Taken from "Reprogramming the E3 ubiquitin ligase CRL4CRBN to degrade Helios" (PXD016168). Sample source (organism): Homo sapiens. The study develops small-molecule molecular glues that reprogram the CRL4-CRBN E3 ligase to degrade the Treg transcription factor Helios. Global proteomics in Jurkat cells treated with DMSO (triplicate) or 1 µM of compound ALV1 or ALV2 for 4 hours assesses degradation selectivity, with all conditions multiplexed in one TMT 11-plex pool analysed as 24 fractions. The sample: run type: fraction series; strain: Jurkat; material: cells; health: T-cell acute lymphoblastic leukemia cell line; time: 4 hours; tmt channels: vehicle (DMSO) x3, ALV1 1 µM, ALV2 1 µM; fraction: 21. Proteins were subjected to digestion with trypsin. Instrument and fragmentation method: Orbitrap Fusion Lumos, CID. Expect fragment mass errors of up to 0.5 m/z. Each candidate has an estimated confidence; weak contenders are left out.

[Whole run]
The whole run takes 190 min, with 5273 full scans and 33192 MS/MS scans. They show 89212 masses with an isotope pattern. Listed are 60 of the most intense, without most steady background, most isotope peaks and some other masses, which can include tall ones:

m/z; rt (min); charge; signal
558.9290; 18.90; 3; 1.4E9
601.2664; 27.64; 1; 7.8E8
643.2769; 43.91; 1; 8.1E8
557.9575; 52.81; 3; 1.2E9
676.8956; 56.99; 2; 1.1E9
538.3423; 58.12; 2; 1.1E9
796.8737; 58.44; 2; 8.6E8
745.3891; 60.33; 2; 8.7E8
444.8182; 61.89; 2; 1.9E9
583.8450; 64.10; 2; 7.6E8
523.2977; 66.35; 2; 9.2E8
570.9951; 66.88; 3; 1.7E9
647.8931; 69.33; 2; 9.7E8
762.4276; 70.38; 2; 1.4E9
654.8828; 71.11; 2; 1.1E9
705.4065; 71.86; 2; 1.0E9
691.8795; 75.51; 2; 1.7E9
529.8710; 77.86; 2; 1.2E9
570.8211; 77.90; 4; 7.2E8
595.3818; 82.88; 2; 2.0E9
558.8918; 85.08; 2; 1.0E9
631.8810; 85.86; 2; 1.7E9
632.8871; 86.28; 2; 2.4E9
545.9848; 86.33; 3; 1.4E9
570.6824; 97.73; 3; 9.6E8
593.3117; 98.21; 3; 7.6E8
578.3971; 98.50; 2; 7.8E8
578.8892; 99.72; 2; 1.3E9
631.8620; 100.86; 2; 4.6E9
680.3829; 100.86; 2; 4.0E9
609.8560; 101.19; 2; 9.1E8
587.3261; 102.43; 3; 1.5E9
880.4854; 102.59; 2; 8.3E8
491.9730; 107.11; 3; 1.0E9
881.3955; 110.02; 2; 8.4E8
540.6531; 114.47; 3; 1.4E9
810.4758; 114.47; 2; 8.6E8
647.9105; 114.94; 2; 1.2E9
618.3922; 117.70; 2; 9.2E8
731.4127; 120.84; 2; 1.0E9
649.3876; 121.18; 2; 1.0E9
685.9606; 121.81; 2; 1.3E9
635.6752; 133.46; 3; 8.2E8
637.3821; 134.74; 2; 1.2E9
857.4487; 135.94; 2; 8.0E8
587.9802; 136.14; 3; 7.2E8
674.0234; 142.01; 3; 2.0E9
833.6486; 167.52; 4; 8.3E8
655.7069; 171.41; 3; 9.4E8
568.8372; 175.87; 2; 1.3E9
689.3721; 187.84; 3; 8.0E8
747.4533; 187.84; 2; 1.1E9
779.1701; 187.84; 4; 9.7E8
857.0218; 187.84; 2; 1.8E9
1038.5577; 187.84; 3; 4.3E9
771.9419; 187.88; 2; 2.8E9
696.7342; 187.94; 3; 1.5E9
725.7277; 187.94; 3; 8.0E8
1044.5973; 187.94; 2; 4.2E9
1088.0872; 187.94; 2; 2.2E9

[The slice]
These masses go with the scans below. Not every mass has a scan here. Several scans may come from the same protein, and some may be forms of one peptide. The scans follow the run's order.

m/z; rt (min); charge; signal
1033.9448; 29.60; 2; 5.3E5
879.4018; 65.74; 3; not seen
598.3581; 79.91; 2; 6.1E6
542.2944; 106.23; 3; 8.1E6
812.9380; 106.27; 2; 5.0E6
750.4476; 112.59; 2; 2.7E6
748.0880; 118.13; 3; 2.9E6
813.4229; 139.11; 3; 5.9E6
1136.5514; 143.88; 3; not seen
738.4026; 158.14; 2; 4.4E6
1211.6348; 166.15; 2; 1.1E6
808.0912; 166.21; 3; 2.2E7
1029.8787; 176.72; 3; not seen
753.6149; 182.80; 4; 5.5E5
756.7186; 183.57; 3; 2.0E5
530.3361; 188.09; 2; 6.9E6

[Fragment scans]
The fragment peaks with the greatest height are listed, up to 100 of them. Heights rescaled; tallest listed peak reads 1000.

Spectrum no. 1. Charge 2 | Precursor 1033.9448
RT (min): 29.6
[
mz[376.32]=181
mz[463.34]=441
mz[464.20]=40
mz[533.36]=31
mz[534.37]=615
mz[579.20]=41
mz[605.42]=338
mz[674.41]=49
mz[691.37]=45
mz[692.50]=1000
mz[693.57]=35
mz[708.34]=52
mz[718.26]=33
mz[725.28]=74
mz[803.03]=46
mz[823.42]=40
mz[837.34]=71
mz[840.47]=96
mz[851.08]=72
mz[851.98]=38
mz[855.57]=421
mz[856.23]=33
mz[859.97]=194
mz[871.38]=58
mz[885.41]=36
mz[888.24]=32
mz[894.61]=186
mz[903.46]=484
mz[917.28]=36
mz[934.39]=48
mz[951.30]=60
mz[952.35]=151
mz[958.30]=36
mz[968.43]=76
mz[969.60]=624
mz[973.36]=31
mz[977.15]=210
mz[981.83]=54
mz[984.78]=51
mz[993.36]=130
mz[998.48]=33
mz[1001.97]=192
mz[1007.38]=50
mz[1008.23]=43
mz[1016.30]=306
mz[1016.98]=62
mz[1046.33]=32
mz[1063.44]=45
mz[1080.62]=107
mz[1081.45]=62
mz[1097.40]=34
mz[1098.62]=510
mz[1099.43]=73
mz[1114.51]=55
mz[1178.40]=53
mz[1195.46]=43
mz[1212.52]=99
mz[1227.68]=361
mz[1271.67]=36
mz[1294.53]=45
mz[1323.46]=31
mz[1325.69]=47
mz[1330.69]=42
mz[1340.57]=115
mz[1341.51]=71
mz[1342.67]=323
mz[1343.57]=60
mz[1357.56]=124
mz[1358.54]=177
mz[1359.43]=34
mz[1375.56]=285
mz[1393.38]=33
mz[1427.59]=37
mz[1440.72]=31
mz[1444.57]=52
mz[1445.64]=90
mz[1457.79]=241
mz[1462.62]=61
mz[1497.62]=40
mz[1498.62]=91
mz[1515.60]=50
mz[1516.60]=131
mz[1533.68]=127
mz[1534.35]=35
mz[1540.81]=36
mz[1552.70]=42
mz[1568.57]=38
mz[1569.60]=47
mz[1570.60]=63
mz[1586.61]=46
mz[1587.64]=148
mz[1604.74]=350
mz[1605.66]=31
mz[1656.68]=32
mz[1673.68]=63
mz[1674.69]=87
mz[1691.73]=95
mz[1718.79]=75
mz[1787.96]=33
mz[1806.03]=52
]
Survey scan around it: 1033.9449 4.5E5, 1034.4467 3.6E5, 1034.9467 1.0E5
Rank 1: NFSNM(ox)DDEENYSAASK(tmt)
Match probability: 99%
Protein: Centromere/kinetochore protein zw10 homolog (ZW10, O43264)
Peaks accounted for: y1 = 376.32, y2 = 463.34, y2 M+1 = 464.20, y3 = 534.37, y4 = 605.42, y5-H2O = 674.41, y5 = 692.50, y5 M+1 = 693.57, b6-NH3 = 708.34, b6 = 725.28, b7-NH3 = 823.42, b7 = 840.47, y6 = 855.57, y13²⁺ = 859.97, y14-H2O²⁺ = 894.61, y14²⁺ = 903.46, b8-H2O = 951.30, b8-NH3 = 952.35, y7 = 969.60, y15²⁺ = 977.15, y8-H2O = 1080.62, y8 = 1098.62, y8 M+1 = 1099.43, b10-NH3 = 1195.46, b10 = 1212.52, y9 = 1227.68, y10-NH3 = 1325.69, y10 = 1342.67, y10 M+1 = 1343.57, b11-H2O = 1357.56, b11-NH3 = 1358.54, b11-NH3 M+1 = 1359.43, b11 = 1375.56, y11-NH3 = 1440.72, b12-H2O = 1444.57, b12-NH3 = 1445.64, y11 = 1457.79, b12 = 1462.62, b13-H2O = 1515.60, b13-NH3 = 1516.60, b13 = 1533.68, b14-H2O = 1586.61, b14-NH3 = 1587.64, y12 = 1604.74, y12 M+1 = 1605.66, b15-H2O = 1673.68, b15-NH3 = 1674.69, b15 = 1691.73, y13 = 1718.79

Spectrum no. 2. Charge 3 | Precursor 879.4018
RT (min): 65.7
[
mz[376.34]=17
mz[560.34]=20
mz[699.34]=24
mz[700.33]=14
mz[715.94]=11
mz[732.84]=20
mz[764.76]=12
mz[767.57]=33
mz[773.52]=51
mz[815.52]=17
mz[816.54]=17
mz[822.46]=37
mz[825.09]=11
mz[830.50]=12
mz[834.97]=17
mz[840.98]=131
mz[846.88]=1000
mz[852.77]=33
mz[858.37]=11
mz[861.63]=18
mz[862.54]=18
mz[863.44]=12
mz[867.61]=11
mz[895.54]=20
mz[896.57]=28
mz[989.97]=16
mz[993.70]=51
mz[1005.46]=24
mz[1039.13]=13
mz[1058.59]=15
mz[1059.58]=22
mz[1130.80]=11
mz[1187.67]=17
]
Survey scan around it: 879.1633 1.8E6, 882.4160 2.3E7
Rank 1: (tmt)-NTDNSEDS(ph)RAEDNFNLEK(tmt)
Match probability: 85%
Protein: Protein polybromo-1 (PBRM1, Q86U86)
Peaks accounted for: y10²⁺ = 732.84, y11-H3PO4²⁺ = 767.57, b12-H3PO4²⁺ = 773.52, b12²⁺ = 822.46, precursor-H3PO4³⁺ = 846.88, y6 = 993.70, b7 = 1005.46

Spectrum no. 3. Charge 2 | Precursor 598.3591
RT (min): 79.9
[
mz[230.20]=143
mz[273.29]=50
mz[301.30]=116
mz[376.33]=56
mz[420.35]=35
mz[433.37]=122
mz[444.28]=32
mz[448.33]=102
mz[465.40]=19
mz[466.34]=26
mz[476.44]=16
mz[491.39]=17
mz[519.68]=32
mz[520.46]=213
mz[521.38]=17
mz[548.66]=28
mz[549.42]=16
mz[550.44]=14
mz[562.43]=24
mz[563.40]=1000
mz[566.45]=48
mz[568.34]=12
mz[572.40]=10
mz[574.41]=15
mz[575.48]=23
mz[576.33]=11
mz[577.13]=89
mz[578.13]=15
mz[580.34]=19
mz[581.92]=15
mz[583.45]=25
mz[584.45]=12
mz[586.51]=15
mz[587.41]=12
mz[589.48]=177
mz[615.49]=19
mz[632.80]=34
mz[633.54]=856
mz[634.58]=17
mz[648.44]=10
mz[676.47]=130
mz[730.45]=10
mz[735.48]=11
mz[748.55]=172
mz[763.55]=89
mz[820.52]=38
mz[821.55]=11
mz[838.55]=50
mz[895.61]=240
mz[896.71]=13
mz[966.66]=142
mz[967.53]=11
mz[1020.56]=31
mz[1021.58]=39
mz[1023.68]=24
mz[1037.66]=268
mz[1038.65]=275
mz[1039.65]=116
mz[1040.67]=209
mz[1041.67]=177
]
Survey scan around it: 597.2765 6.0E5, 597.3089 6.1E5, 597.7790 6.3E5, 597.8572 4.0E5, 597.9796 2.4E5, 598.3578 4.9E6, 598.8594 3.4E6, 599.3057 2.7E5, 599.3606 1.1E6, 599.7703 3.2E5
Rank 1: (tmt)-AFDLSGK(tmt)
Match probability: 99%
Protein: TBC1 domain family member 25 (TBC1D25, Q3MII6)
Peaks accounted for: a1 = 273.29, b1 = 301.30, y1 = 376.33, a2 = 420.35, y2 = 433.37, b2 = 448.33, y3 = 520.46, y3 M+1 = 521.38, b3 = 563.40, precursor-H2O²⁺ = 589.48, y4 = 633.54, y4 M+1 = 634.58, b4 = 676.47, y5 = 748.55, b5 = 763.55, b6 = 820.52, b6 M+1 = 821.55, y6 = 895.61, y6 M+1 = 896.71

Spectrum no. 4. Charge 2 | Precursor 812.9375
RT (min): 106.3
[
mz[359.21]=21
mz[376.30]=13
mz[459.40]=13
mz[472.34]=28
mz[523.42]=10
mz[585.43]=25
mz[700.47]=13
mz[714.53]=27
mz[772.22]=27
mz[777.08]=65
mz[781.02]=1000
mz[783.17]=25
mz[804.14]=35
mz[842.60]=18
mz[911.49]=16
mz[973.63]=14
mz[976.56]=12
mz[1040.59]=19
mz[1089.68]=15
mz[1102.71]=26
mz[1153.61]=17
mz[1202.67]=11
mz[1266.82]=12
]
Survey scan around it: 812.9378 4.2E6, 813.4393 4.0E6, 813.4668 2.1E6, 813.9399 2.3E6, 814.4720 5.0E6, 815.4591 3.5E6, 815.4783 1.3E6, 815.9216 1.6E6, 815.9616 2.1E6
Rank 1: (tmt)-EIIEQMEM(ox)K(tmt)
Match probability: 99%
Protein: Exocyst complex component 5 (EXOC5, O00471)
Peaks accounted for: b1 = 359.21, b2 = 472.34, y2 = 523.42, b3 = 585.43, b4 = 714.53, precursor-H2O²⁺ = 804.14, b5 = 842.60, b6 = 973.63, b7 = 1102.71

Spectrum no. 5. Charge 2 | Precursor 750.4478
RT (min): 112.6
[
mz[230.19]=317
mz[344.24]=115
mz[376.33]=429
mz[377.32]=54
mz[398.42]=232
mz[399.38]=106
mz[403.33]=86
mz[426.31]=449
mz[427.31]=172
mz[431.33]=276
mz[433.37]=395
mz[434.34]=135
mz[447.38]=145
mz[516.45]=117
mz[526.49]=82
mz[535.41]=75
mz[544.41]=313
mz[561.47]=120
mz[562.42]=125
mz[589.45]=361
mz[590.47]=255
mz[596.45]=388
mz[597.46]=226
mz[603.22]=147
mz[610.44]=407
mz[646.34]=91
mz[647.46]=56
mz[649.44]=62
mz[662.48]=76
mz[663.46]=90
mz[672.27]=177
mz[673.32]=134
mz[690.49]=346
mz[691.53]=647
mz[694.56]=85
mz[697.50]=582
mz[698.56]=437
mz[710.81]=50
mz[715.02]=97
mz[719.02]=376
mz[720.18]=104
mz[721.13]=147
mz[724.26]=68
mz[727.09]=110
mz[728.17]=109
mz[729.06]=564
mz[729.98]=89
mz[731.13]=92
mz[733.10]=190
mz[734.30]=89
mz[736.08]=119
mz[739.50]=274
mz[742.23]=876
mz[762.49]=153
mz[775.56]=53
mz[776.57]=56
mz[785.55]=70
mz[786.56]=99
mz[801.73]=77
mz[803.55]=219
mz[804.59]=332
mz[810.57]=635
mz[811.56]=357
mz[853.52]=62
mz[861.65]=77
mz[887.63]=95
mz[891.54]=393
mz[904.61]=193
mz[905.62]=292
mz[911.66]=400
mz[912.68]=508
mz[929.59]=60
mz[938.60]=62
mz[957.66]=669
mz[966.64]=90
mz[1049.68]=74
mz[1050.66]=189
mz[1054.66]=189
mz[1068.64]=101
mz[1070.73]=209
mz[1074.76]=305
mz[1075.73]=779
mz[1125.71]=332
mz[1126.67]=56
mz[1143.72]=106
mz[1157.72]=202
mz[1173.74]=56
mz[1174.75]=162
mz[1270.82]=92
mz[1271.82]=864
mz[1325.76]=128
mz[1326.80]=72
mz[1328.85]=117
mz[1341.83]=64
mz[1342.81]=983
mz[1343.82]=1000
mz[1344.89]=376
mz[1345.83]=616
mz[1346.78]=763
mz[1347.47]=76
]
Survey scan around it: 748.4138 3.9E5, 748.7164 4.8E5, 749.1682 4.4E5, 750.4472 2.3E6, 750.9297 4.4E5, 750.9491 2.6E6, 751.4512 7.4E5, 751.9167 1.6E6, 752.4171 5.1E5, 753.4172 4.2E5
Rank 1: (tmt)-PVYTLTYGK(tmt)
Match probability: 99%
Protein: Disco-interacting protein 2 homolog B (DIP2B, Q9P265)
Peaks accounted for: y1 = 376.33, y1 M+1 = 377.32, a2 = 398.42, b2 = 426.31, b2 M+1 = 427.31, y2 = 433.37, y2 M+1 = 434.34, a3 = 561.47, b3 = 589.45, y3 = 596.45, a4 = 662.48, b4 = 690.49, y4 = 697.50, a5 = 775.56, b5-H2O = 785.55, b5 = 803.55, y5 = 810.57, y5 M+1 = 811.56, b6 = 904.61, y6 = 911.66, b7-H2O = 1049.68, y7 = 1074.76, y8 = 1173.74

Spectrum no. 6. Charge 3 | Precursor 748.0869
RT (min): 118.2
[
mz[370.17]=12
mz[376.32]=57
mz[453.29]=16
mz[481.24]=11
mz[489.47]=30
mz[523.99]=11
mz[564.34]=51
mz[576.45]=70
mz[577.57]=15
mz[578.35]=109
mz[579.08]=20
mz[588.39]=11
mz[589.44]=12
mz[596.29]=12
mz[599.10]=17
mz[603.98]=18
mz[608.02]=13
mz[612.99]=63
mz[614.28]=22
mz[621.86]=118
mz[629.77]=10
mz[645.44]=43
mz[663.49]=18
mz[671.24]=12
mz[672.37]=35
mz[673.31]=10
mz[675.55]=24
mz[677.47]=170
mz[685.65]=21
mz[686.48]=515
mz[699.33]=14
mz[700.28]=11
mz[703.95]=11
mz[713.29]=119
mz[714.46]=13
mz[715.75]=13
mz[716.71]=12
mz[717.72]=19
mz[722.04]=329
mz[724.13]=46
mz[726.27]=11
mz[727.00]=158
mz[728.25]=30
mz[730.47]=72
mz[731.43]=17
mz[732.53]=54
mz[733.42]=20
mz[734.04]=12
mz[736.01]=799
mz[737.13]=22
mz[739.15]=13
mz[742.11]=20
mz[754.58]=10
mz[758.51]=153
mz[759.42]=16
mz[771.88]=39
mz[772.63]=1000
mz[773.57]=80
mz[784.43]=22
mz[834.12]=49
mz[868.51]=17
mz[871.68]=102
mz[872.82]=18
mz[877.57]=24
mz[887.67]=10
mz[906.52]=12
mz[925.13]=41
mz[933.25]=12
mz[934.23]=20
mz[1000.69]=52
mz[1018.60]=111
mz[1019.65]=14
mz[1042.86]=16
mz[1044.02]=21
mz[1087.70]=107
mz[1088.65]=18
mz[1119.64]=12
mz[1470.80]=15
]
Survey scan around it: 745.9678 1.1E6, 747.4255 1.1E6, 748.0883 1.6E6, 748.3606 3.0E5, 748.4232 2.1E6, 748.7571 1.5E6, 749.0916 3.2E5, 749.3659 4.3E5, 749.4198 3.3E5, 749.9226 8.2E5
Rank 1: (tmt)-TAAS(fo)GIPYHSEVPVSLK(tmt)
Match probability: 45%
Lower-ranked matches: (tmt)-T(fo)AASGIPYHSEVPVSLK(tmt) [40%]
The doubt is over which residue is modified.
Protein: Spectrin beta chain, non-erythrocytic 1 (SPTBN1, Q01082)
Fragments explained for the first candidate: y1 = 376.32, y2 = 489.47, y3 = 576.45, y3 M+1 = 577.57, b9²⁺ = 578.35, b10²⁺ = 621.86, b5 = 645.44, y4 = 675.55, b11-H2O²⁺ = 677.47, b11²⁺ = 686.48, b12-H2O²⁺ = 727.00, a6 = 730.47, b12²⁺ = 736.01, precursor-H2O³⁺ = 742.11, b6 = 758.51, b6 M+1 = 759.42, y5 = 772.63, y5 M+1 = 773.57, b13²⁺ = 784.43, b14²⁺ = 834.12, y6 = 871.68, y6 M+1 = 872.82, b15²⁺ = 877.57, b16-H2O²⁺ = 925.13, b16²⁺ = 934.23, y7 = 1000.69, b8 = 1018.60, b8 M+1 = 1019.65, y8 = 1087.70, y8 M+1 = 1088.65, b12 = 1470.80

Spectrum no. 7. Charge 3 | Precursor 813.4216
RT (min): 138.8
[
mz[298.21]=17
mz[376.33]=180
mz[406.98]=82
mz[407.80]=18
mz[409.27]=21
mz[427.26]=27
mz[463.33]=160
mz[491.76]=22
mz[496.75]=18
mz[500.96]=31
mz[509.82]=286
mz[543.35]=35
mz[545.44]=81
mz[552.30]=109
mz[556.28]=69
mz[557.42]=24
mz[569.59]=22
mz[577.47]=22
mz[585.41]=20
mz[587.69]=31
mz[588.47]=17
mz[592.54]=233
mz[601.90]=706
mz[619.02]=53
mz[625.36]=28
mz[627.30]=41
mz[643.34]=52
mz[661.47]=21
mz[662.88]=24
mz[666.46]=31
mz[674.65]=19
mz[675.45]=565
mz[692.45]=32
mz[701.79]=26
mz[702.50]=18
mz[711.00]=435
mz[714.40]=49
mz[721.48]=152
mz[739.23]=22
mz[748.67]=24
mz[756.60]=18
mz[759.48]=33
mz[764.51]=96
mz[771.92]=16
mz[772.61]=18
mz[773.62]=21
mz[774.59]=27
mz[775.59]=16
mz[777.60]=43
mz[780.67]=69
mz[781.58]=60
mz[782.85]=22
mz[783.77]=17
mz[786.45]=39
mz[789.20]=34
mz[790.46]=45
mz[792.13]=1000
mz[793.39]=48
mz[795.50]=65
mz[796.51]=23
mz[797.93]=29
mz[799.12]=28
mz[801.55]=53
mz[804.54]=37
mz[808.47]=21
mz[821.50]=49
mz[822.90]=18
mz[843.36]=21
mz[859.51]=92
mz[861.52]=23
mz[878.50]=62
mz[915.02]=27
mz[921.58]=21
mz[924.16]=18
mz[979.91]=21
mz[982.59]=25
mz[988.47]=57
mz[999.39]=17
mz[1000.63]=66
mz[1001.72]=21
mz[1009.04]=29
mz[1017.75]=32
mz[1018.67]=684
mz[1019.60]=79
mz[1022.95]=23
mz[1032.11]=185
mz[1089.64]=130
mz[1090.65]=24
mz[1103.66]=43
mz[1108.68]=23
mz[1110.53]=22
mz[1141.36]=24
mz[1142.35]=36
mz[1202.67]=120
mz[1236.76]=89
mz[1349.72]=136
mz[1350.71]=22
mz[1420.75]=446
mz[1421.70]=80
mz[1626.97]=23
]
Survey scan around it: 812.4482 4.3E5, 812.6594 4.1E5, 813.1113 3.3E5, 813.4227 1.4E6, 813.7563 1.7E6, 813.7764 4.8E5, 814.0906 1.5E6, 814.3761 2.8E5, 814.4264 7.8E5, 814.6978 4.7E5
Rank 1: (tmt)-TVM(ox)DEGPQVFAPLSEESK(tmt)
Match probability: 99%
Protein: Centromere/kinetochore protein zw10 homolog (ZW10, O43264)
Peaks accounted for: y1 = 376.33, y2 = 463.33, y7²⁺ = 509.82, y8²⁺ = 545.44, b8²⁺ = 552.30, b3 = 577.47, y3 = 592.54, b9²⁺ = 601.90, y9²⁺ = 619.02, b10²⁺ = 675.45, b4 = 692.45, b11²⁺ = 711.00, y4 = 721.48, b12²⁺ = 759.48, y5-H2O = 790.46, y5 = 808.47, b5 = 821.50, b14²⁺ = 859.51, b6 = 878.50, b15-H2O²⁺ = 915.02, y6 = 921.58, y7-H2O = 1000.63, y7-H2O M+1 = 1001.72, y7 = 1018.67, y7 M+1 = 1019.60, b17²⁺ = 1032.11, y8 = 1089.64, y8 M+1 = 1090.65, b8 = 1103.66, b9 = 1202.67, y9 = 1236.76, b10 = 1349.72, b10 M+1 = 1350.71, b11 = 1420.75, b11 M+1 = 1421.70

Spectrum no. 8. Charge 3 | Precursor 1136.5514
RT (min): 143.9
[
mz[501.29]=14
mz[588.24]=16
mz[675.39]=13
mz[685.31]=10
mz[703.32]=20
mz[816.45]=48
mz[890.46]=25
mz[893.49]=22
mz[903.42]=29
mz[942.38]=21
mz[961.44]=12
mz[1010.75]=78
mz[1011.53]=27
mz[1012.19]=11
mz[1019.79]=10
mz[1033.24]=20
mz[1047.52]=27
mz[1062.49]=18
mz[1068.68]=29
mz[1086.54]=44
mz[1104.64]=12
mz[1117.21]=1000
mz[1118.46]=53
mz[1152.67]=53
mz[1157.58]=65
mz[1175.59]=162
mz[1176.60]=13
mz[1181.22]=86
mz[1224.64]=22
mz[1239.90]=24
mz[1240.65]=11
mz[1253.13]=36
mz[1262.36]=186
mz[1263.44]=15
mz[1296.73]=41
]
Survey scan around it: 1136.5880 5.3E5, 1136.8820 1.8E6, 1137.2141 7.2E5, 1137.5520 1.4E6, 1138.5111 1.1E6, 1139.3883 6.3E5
Rank 1: (ac)-ATASGASDLSGSGAPPPGVGAQAAAAAEEEEREVVR
Match probability: 90%
Protein: TBC1 domain family member 25 (TBC1D25, Q3MII6)
Peaks accounted for: b6 = 501.29, b8 = 703.32, b9 = 816.45, y17²⁺ = 893.49, b10 = 903.42, b11-H2O = 942.38, b12 = 1047.52, y21²⁺ = 1068.68, b13-H2O = 1086.54, y22²⁺ = 1117.21, y23²⁺ = 1152.67, b14 = 1175.59, b14 M+1 = 1176.60, y24²⁺ = 1181.22, y25²⁺ = 1224.64, y26²⁺ = 1253.13, y27²⁺ = 1296.73

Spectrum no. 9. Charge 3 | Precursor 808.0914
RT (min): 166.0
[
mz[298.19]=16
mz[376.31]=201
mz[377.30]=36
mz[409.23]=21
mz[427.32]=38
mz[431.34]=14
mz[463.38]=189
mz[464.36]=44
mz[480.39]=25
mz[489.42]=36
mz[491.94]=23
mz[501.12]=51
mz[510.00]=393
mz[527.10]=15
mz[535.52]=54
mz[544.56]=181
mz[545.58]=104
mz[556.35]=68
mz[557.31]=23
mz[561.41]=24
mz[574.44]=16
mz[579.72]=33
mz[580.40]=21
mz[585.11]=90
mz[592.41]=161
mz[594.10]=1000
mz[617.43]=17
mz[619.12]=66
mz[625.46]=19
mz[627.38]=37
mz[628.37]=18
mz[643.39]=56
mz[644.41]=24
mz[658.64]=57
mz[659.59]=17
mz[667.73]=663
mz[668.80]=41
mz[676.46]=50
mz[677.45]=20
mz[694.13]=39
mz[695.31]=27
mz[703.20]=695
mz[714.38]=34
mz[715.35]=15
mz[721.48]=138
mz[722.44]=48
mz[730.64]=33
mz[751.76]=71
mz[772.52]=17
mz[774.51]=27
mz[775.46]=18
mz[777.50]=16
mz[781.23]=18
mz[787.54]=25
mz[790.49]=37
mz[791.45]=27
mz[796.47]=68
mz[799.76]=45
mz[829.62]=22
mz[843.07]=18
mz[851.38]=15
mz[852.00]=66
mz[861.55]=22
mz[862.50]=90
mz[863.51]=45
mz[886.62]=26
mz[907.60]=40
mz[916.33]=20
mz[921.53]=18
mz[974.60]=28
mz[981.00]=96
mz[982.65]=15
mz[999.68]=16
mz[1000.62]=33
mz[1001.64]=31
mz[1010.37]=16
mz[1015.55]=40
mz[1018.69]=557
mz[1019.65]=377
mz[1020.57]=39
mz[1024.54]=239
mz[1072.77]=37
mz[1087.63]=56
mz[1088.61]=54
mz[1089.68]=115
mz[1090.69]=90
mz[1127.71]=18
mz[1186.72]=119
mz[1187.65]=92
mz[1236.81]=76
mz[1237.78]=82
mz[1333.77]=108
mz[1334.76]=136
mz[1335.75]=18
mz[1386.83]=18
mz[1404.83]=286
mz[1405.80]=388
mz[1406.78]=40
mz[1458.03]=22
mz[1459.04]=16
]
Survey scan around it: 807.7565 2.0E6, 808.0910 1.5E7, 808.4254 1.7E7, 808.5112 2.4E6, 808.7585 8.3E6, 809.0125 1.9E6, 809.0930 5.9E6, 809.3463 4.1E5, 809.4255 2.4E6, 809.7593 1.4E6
Compared with scan 7, this peptide measures about 15.99 Da lighter. Shared peaks include scan 7's y2, y3, y4, y7, y7²⁺, y8, y9 and y9²⁺. Moved by the same mass, divided by the ion's charge: that scan's b3 to 561.41, b4 to 676.46, b6 to 862.50, b8 to 1087.63, b8²⁺ to 544.56.
Rank 1: (tmt)-TVMDEGPQVFAPLSEESK(tmt)
Match probability: 99%
Protein: Centromere/kinetochore protein zw10 homolog (ZW10, O43264)
Peaks accounted for: y1 = 376.31, y1 M+1 = 377.30, y2 = 463.38, y2 M+1 = 464.36, y7²⁺ = 510.00, b8²⁺ = 544.56, b3 = 561.41, b9-H2O²⁺ = 585.11, y3 = 592.41, b9²⁺ = 594.10, y9²⁺ = 619.12, b10²⁺ = 667.73, b4 = 676.46, b4 M+1 = 677.45, b11²⁺ = 703.20, y4 = 721.48, y4 M+1 = 722.44, b5-H2O = 787.54, y5-H2O = 790.49, b6 = 862.50, b6 M+1 = 863.51, y7-H2O = 1000.62, y7 = 1018.69, y7 M+1 = 1019.65, b8 = 1087.63, y8 = 1089.68, y8 M+1 = 1090.69, b9 = 1186.72, b9 M+1 = 1187.65, y9 = 1236.81, b10 = 1333.77, b11 = 1404.83

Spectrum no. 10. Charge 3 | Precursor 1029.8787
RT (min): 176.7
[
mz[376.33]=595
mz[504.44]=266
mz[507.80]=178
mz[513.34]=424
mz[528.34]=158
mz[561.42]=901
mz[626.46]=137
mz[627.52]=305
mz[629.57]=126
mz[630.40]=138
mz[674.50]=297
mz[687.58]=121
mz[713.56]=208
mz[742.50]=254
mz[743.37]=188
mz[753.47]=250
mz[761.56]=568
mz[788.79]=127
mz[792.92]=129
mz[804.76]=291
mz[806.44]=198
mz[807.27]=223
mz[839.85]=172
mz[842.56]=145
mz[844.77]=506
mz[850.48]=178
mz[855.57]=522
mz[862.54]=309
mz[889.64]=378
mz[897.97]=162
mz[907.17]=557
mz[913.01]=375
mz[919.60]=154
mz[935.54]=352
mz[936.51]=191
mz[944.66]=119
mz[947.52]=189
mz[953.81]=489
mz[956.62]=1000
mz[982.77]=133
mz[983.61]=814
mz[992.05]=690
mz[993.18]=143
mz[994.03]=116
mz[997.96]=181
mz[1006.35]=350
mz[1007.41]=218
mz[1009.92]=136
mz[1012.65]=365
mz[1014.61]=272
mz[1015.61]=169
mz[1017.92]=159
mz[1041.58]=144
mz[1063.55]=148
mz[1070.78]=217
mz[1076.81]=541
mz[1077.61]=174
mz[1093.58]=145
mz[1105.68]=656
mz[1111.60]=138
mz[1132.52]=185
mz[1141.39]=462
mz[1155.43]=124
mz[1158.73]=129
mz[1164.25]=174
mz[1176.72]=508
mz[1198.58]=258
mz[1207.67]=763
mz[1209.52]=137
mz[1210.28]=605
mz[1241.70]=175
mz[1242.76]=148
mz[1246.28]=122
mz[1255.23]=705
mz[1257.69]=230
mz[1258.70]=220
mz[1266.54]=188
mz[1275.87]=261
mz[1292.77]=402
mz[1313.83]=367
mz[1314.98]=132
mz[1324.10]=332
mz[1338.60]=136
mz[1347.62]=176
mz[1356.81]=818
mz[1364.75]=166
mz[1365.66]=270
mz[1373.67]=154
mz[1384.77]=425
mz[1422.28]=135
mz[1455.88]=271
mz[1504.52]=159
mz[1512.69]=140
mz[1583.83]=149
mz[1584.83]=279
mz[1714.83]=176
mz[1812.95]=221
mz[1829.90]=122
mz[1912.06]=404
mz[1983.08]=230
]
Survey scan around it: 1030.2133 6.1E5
Rank 1: (tmt)-GLQVDLQSDGAAAEDIVASEQSLGQK(tmt)
Match probability: 99%
Protein: DNA replication licensing factor MCM4 (MCM4, P33991)
Peaks accounted for: y1 = 376.33, y2 = 504.44, b3 = 528.34, y3 = 561.42, b4 = 627.52, y4 = 674.50, b5 = 742.50, y5 = 761.56, b14²⁺ = 792.92, b15²⁺ = 850.48, b6 = 855.57, y6 = 889.64, b16²⁺ = 907.17, b17-H2O²⁺ = 947.52, b17²⁺ = 956.62, b7 = 983.61, b18²⁺ = 992.05, y18²⁺ = 1009.92, b8 = 1070.78, y8 = 1105.68, y9-H2O = 1158.73, b21²⁺ = 1164.25, y9 = 1176.72, b22²⁺ = 1207.67, b23-H2O²⁺ = 1255.23, y10 = 1275.87, b24²⁺ = 1292.77, b11 = 1313.83, b11 M+1 = 1314.98, b25²⁺ = 1356.81, b12 = 1384.77, b13 = 1455.88, b14 = 1584.83, b16 = 1812.95, b17 = 1912.06, b18 = 1983.08

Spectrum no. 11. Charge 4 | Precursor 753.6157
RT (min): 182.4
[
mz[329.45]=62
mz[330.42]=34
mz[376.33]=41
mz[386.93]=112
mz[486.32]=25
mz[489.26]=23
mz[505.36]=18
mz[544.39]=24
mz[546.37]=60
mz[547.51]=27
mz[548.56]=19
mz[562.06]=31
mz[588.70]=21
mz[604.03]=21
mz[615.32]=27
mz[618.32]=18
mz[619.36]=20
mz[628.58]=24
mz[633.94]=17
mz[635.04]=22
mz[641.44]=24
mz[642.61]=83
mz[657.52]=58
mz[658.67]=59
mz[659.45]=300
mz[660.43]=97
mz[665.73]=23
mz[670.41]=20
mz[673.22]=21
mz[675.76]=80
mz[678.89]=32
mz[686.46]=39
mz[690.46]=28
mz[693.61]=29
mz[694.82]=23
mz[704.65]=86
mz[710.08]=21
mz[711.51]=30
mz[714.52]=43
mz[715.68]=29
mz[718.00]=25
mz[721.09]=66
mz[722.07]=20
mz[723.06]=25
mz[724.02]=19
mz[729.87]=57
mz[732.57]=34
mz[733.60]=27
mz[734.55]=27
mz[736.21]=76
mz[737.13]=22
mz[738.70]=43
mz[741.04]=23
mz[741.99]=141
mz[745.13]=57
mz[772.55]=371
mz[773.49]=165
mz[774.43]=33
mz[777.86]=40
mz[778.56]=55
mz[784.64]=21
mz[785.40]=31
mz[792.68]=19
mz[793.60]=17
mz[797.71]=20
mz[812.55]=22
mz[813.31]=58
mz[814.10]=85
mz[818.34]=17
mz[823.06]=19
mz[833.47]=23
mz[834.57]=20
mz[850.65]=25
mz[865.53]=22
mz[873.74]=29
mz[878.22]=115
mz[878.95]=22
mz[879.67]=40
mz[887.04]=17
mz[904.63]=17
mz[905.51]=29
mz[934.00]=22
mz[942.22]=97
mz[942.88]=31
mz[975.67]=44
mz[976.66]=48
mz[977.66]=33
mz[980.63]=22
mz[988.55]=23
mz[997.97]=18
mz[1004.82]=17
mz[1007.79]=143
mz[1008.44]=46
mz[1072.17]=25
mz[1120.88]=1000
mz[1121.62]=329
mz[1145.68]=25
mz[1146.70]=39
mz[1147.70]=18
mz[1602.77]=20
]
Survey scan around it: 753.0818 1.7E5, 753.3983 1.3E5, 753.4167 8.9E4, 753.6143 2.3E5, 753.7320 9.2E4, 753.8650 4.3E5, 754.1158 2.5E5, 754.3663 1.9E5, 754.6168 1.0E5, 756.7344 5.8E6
Rank 1: (tmt)-TSQLIPEMQEAFFQC(cam)QVC(cam)AHTTR
Match probability: 99%
Protein: DNA replication licensing factor MCM4 (MCM4, P33991)
Peaks accounted for: b5²⁺ = 386.93, b3 = 546.37, b3 M+1 = 547.51, b4-H2O = 641.44, b4-NH3 = 642.61, b4 = 659.45, b4 M+1 = 660.43, y11²⁺ = 704.65, b5 = 772.55, b5 M+1 = 773.49, y12²⁺ = 777.86, y14²⁺ = 878.22, y15²⁺ = 942.22, b7-H2O = 980.63, y16²⁺ = 1007.79, y17²⁺ = 1072.17, y18²⁺ = 1120.88

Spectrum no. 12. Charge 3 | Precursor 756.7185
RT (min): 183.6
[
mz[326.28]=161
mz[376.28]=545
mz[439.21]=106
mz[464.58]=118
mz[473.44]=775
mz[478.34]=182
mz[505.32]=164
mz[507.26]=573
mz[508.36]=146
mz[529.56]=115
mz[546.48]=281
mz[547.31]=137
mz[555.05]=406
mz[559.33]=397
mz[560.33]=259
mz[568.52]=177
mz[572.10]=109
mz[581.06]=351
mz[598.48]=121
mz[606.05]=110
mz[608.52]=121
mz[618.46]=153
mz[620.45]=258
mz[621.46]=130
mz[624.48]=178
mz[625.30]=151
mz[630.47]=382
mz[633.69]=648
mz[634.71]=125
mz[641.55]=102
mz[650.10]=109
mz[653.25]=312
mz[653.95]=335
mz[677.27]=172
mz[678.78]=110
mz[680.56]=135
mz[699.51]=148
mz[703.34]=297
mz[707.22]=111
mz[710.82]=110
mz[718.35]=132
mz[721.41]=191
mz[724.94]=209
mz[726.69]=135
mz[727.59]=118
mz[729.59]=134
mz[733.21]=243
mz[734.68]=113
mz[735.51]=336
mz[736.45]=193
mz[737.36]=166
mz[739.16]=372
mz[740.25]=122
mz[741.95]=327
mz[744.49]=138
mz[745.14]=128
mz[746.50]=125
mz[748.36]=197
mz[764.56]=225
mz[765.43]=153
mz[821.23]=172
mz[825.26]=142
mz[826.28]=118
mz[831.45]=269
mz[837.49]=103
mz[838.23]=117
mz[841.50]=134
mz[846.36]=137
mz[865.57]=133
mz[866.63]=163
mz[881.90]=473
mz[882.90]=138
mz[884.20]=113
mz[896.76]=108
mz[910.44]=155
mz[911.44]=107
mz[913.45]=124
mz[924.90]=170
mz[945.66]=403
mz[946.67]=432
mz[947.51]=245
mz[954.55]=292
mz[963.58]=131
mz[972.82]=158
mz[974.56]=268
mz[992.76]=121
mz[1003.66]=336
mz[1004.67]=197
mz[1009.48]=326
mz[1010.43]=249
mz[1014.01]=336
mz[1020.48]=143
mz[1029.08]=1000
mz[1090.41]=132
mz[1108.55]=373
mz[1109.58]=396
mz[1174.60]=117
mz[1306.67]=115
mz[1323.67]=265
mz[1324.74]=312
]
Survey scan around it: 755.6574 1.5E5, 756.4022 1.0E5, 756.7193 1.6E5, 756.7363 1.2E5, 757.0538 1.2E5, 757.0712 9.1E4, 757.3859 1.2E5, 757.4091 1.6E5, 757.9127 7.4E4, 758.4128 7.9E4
Rank 1: NQPDYYEVVSQPIDLMK(tmt)
Match probability: 99%
Protein: Protein polybromo-1 (PBRM1, Q86U86)
Peaks accounted for: y1 = 376.28, y6²⁺ = 473.44, b8²⁺ = 505.32, y2 = 507.26, y2 M+1 = 508.36, b9²⁺ = 555.05, y8²⁺ = 581.06, b10²⁺ = 598.48, y3 = 620.45, y3 M+1 = 621.46, y9²⁺ = 630.47, b12²⁺ = 710.82, y4 = 735.51, y4 M+1 = 736.45, y11²⁺ = 744.49, b15²⁺ = 881.90, b7 = 910.44, b7 M+1 = 911.44, y6 = 945.66, b8 = 1009.48, b8 M+1 = 1010.43, y15²⁺ = 1014.01, b9 = 1108.55, b11 = 1323.67

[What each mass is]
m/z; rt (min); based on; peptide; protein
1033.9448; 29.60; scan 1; NFSNM(ox)DDEENYSAASK(tmt); ZW10
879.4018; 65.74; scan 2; (tmt)-NTDNSEDS(ph)RAEDNFNLEK(tmt); PBRM1
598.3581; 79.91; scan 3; (tmt)-AFDLSGK(tmt); TBC1D25
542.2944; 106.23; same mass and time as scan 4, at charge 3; (tmt)-EIIEQMEM(ox)K(tmt); EXOC5
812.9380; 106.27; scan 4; (tmt)-EIIEQMEM(ox)K(tmt); EXOC5
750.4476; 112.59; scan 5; (tmt)-PVYTLTYGK(tmt); DIP2B
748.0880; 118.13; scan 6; (tmt)-TAAS(fo)GIPYHSEVPVSLK(tmt) (site uncertain); SPTBN1
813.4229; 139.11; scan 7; (tmt)-TVM(ox)DEGPQVFAPLSEESK(tmt); ZW10
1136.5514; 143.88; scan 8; (ac)-ATASGASDLSGSGAPPPGVGAQAAAAAEEEEREVVR; TBC1D25
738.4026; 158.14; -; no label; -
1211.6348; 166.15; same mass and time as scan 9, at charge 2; (tmt)-TVMDEGPQVFAPLSEESK(tmt); ZW10
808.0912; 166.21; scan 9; (tmt)-TVMDEGPQVFAPLSEESK(tmt); ZW10
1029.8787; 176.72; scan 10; (tmt)-GLQVDLQSDGAAAEDIVASEQSLGQK(tmt); MCM4
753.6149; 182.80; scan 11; (tmt)-TSQLIPEMQEAFFQC(cam)QVC(cam)AHTTR; MCM4
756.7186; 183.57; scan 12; NQPDYYEVVSQPIDLMK(tmt); PBRM1
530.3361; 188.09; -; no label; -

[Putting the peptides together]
- Scans 1, 7 and 9: 2 peptides of Centromere/kinetochore protein zw10 homolog (ZW10, O43264). These scans cover residues 609-624 and 688-705 of its 779 residues.
- Scans 2 and 12: 2 peptides of Protein polybromo-1 (PBRM1, Q86U86). These scans cover residues 80-96 and 1112-1129 of its 1689 residues.
- Scans 3 and 8: 2 peptides of TBC1 domain family member 25 (TBC1D25, Q3MII6). These scans cover residues 2-37 and 73-79 of its 688 residues.
- Scans 10 and 11: 2 peptides of DNA replication licensing factor MCM4 (MCM4, P33991). These scans cover residues 124-149 and 292-314 of its 863 residues.